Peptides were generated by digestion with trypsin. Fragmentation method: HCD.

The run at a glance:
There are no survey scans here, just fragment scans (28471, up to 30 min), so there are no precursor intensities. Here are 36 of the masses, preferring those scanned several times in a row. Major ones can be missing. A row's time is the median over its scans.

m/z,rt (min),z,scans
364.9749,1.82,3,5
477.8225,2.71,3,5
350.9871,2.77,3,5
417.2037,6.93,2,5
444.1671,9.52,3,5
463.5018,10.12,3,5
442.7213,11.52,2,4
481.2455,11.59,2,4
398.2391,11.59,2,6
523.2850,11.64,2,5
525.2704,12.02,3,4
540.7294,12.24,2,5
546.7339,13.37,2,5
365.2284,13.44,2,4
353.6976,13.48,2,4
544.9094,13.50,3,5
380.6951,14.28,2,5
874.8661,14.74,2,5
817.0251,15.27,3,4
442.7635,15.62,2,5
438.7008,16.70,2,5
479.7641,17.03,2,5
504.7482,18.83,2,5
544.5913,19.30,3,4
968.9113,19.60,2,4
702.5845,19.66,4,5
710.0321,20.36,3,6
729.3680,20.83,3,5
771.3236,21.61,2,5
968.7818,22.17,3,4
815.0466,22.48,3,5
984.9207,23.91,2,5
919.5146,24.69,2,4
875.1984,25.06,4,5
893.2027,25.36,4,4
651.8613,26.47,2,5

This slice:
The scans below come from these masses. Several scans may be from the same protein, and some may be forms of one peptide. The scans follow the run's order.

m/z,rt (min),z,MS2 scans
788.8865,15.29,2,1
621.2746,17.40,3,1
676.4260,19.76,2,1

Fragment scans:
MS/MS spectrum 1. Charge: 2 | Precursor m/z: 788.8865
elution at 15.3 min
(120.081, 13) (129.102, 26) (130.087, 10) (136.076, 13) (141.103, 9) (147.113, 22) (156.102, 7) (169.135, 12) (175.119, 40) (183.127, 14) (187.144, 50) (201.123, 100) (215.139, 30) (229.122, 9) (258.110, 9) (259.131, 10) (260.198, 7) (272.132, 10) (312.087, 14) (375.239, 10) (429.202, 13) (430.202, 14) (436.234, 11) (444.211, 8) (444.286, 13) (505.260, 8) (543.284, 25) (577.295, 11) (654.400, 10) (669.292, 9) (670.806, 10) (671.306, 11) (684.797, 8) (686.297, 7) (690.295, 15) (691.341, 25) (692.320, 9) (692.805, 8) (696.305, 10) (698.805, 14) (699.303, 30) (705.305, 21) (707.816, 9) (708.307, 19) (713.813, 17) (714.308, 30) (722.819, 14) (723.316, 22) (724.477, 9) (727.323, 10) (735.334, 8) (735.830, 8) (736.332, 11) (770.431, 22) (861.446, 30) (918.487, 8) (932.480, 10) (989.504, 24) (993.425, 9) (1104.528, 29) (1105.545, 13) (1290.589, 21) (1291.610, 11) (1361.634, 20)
ID: TLAGEDGAGINSDLSR isolated at M+1
Chance of being right: 99%
Interpreted peaks:
(120.081, 13)[?] (129.102, 26)[?] (130.087, 10)[?] (136.076, 13)[?] (141.103, 9)[?] (147.113, 22)[?] (156.102, 7)[?] (169.135, 12)[?] (175.119, 40)[y1] (183.127, 14)[?] (187.144, 50)[a2] (201.123, 100)[?] (215.139, 30)[b2] (229.122, 9)[?] (258.110, 9)[internal-AGE] (259.131, 10)[?] (260.198, 7)[?] (272.132, 10)[?] (312.087, 14)[?] (375.239, 10)[y3] (429.202, 13)[?] (430.202, 14)[?] (436.234, 11)[?] (444.211, 8)[?] (444.286, 13)[?] (505.260, 8)[?] (543.284, 25)[?] (577.295, 11)[y5] (654.400, 10)[?] (669.292, 9)[?] (670.806, 10)[?] (671.306, 11)[?] (684.797, 8)[?] (686.297, 7)[?] (690.295, 15)[?] (691.341, 25)[y6] (692.320, 9)[?] (692.805, 8)[?] (696.305, 10)[?] (698.805, 14)[?] (699.303, 30)[?] (705.305, 21)[?] (707.816, 9)[?] (708.307, 19)[?] (713.813, 17)[?] (714.308, 30)[?] (722.819, 14)[?] (723.316, 22)[?] (724.477, 9)[?] (727.323, 10)[?] (735.334, 8)[?] (735.830, 8)[?] (736.332, 11)[?] (770.431, 22)[?] (861.446, 30)[y8] (918.487, 8)[?] (932.480, 10)[y9] (989.504, 24)[y10] (993.425, 9)[?] (1104.528, 29)[y11] (1105.545, 13)[?] (1290.589, 21)[y13] (1291.610, 11)[?] (1361.634, 20)[y14]

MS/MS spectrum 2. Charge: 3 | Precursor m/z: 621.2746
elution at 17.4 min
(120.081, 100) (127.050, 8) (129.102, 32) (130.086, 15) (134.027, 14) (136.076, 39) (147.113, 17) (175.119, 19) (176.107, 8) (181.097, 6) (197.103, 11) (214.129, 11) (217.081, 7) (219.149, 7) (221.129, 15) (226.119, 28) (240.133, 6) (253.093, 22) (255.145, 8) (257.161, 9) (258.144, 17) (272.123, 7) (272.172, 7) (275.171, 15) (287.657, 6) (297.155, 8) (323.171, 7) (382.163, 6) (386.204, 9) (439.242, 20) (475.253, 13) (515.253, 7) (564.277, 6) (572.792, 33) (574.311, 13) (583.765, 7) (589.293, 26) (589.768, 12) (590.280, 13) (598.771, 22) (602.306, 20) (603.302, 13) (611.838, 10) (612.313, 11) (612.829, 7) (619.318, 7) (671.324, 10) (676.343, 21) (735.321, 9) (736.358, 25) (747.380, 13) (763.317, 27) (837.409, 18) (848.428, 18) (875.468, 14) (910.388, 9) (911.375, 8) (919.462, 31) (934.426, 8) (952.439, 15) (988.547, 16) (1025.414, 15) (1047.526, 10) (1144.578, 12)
ID: GRPQYC[+58.0055]FDTFNAEQK
Chance of being right: 90%
Interpreted peaks:
(120.081, 100)[imm. F] (127.050, 8)[?] (129.102, 32)[y1-H2O] (130.086, 15)[y1-NH3] (134.027, 14)[?] (136.076, 39)[imm. Y] (147.113, 17)[y1] (175.119, 19)[?] (176.107, 8)[?] (181.097, 6)[?] (197.103, 11)[b2-NH3] (214.129, 11)[b2] (217.081, 7)[internal-DT] (219.149, 7)[?] (221.129, 15)[?] (226.119, 28)[internal-PQ] (240.133, 6)[?] (253.093, 22)[?] (255.145, 8)[?] (257.161, 9)[y2-H2O] (258.144, 17)[y2-NH3] (272.123, 7)[?] (272.172, 7)[?] (275.171, 15)[y2] (287.657, 6)[?] (297.155, 8)[?] (323.171, 7)[?] (382.163, 6)[b6²⁺] (386.204, 9)[y3-H2O] (439.242, 20)[b4] (475.253, 13)[y4] (515.253, 7)[?] (564.277, 6)[?] (572.792, 33)[?] (574.311, 13)[a5] (583.765, 7)[?] (589.293, 26)[y5] (589.768, 12)[?] (590.280, 13)[?] (598.771, 22)[?] (602.306, 20)[b5] (603.302, 13)[?] (611.838, 10)[?] (612.313, 11)[?] (612.829, 7)[?] (619.318, 7)[?] (671.324, 10)[?] (676.343, 21)[?] (735.321, 9)[a6] (736.358, 25)[y6] (747.380, 13)[?] (763.317, 27)[b6] (837.409, 18)[y7] (848.428, 18)[?] (875.468, 14)[?] (910.388, 9)[b7] (911.375, 8)[?] (919.462, 31)[?] (934.426, 8)[y8-H2O] (952.439, 15)[y8] (988.547, 16)[?] (1025.414, 15)[b8] (1047.526, 10)[?] (1144.578, 12)[?]

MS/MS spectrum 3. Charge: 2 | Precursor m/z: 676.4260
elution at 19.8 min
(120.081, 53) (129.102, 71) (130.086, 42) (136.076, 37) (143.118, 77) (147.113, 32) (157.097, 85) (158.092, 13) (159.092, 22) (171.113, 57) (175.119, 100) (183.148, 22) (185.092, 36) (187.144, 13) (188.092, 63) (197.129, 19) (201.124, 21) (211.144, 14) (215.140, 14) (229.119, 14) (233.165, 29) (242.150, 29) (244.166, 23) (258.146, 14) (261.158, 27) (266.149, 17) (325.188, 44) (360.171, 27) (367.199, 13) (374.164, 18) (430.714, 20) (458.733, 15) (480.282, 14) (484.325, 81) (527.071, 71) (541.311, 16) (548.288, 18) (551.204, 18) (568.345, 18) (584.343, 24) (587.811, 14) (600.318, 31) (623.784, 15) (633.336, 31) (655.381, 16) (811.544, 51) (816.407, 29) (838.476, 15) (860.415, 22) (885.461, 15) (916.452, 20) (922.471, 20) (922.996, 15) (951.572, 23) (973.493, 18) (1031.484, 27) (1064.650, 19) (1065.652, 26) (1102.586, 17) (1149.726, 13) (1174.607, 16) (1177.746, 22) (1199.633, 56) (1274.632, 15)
ID: AVVDRPSIILLR
Chance of being right: 99%
Interpreted peaks:
(120.081, 53)[?] (129.102, 71)[?] (130.086, 42)[?] (136.076, 37)[?] (143.118, 77)[a2] (147.113, 32)[?] (157.097, 85)[?] (158.092, 13)[y1-NH3] (159.092, 22)[?] (171.113, 57)[b2] (175.119, 100)[y1] (183.148, 22)[?] (185.092, 36)[?] (187.144, 13)[?] (188.092, 63)[?] (197.129, 19)[?] (201.124, 21)[?] (211.144, 14)[?] (215.140, 14)[?] (229.119, 14)[?] (233.165, 29)[?] (242.150, 29)[?] (244.166, 23)[?] (258.146, 14)[?] (261.158, 27)[?] (266.149, 17)[?] (325.188, 44)[?] (360.171, 27)[?] (367.199, 13)[b4-H2O] (374.164, 18)[?] (430.714, 20)[?] (458.733, 15)[?] (480.282, 14)[?] (484.325, 81)[y8²⁺] (527.071, 71)[?] (541.311, 16)[b5] (548.288, 18)[?] (551.204, 18)[?] (568.345, 18)[?] (584.343, 24)[?] (587.811, 14)[?] (600.318, 31)[?] (623.784, 15)[?] (633.336, 31)[?] (655.381, 16)[?] (811.544, 51)[y7] (816.407, 29)[?] (838.476, 15)[b8] (860.415, 22)[?] (885.461, 15)[?] (916.452, 20)[?] (922.471, 20)[?] (922.996, 15)[?] (951.572, 23)[b9] (973.493, 18)[?] (1031.484, 27)[?] (1064.650, 19)[b10] (1065.652, 26)[y9-NH3] (1102.586, 17)[?] (1149.726, 13)[?] (1174.607, 16)[?] (1177.746, 22)[b11] (1199.633, 56)[?] (1274.632, 15)[?]

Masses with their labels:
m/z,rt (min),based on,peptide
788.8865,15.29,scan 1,TLAGEDGAGINSDLSR isolated at M+1
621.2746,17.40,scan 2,GRPQYC[+58.0055]FDTFNAEQK
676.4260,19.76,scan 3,AVVDRPSIILLR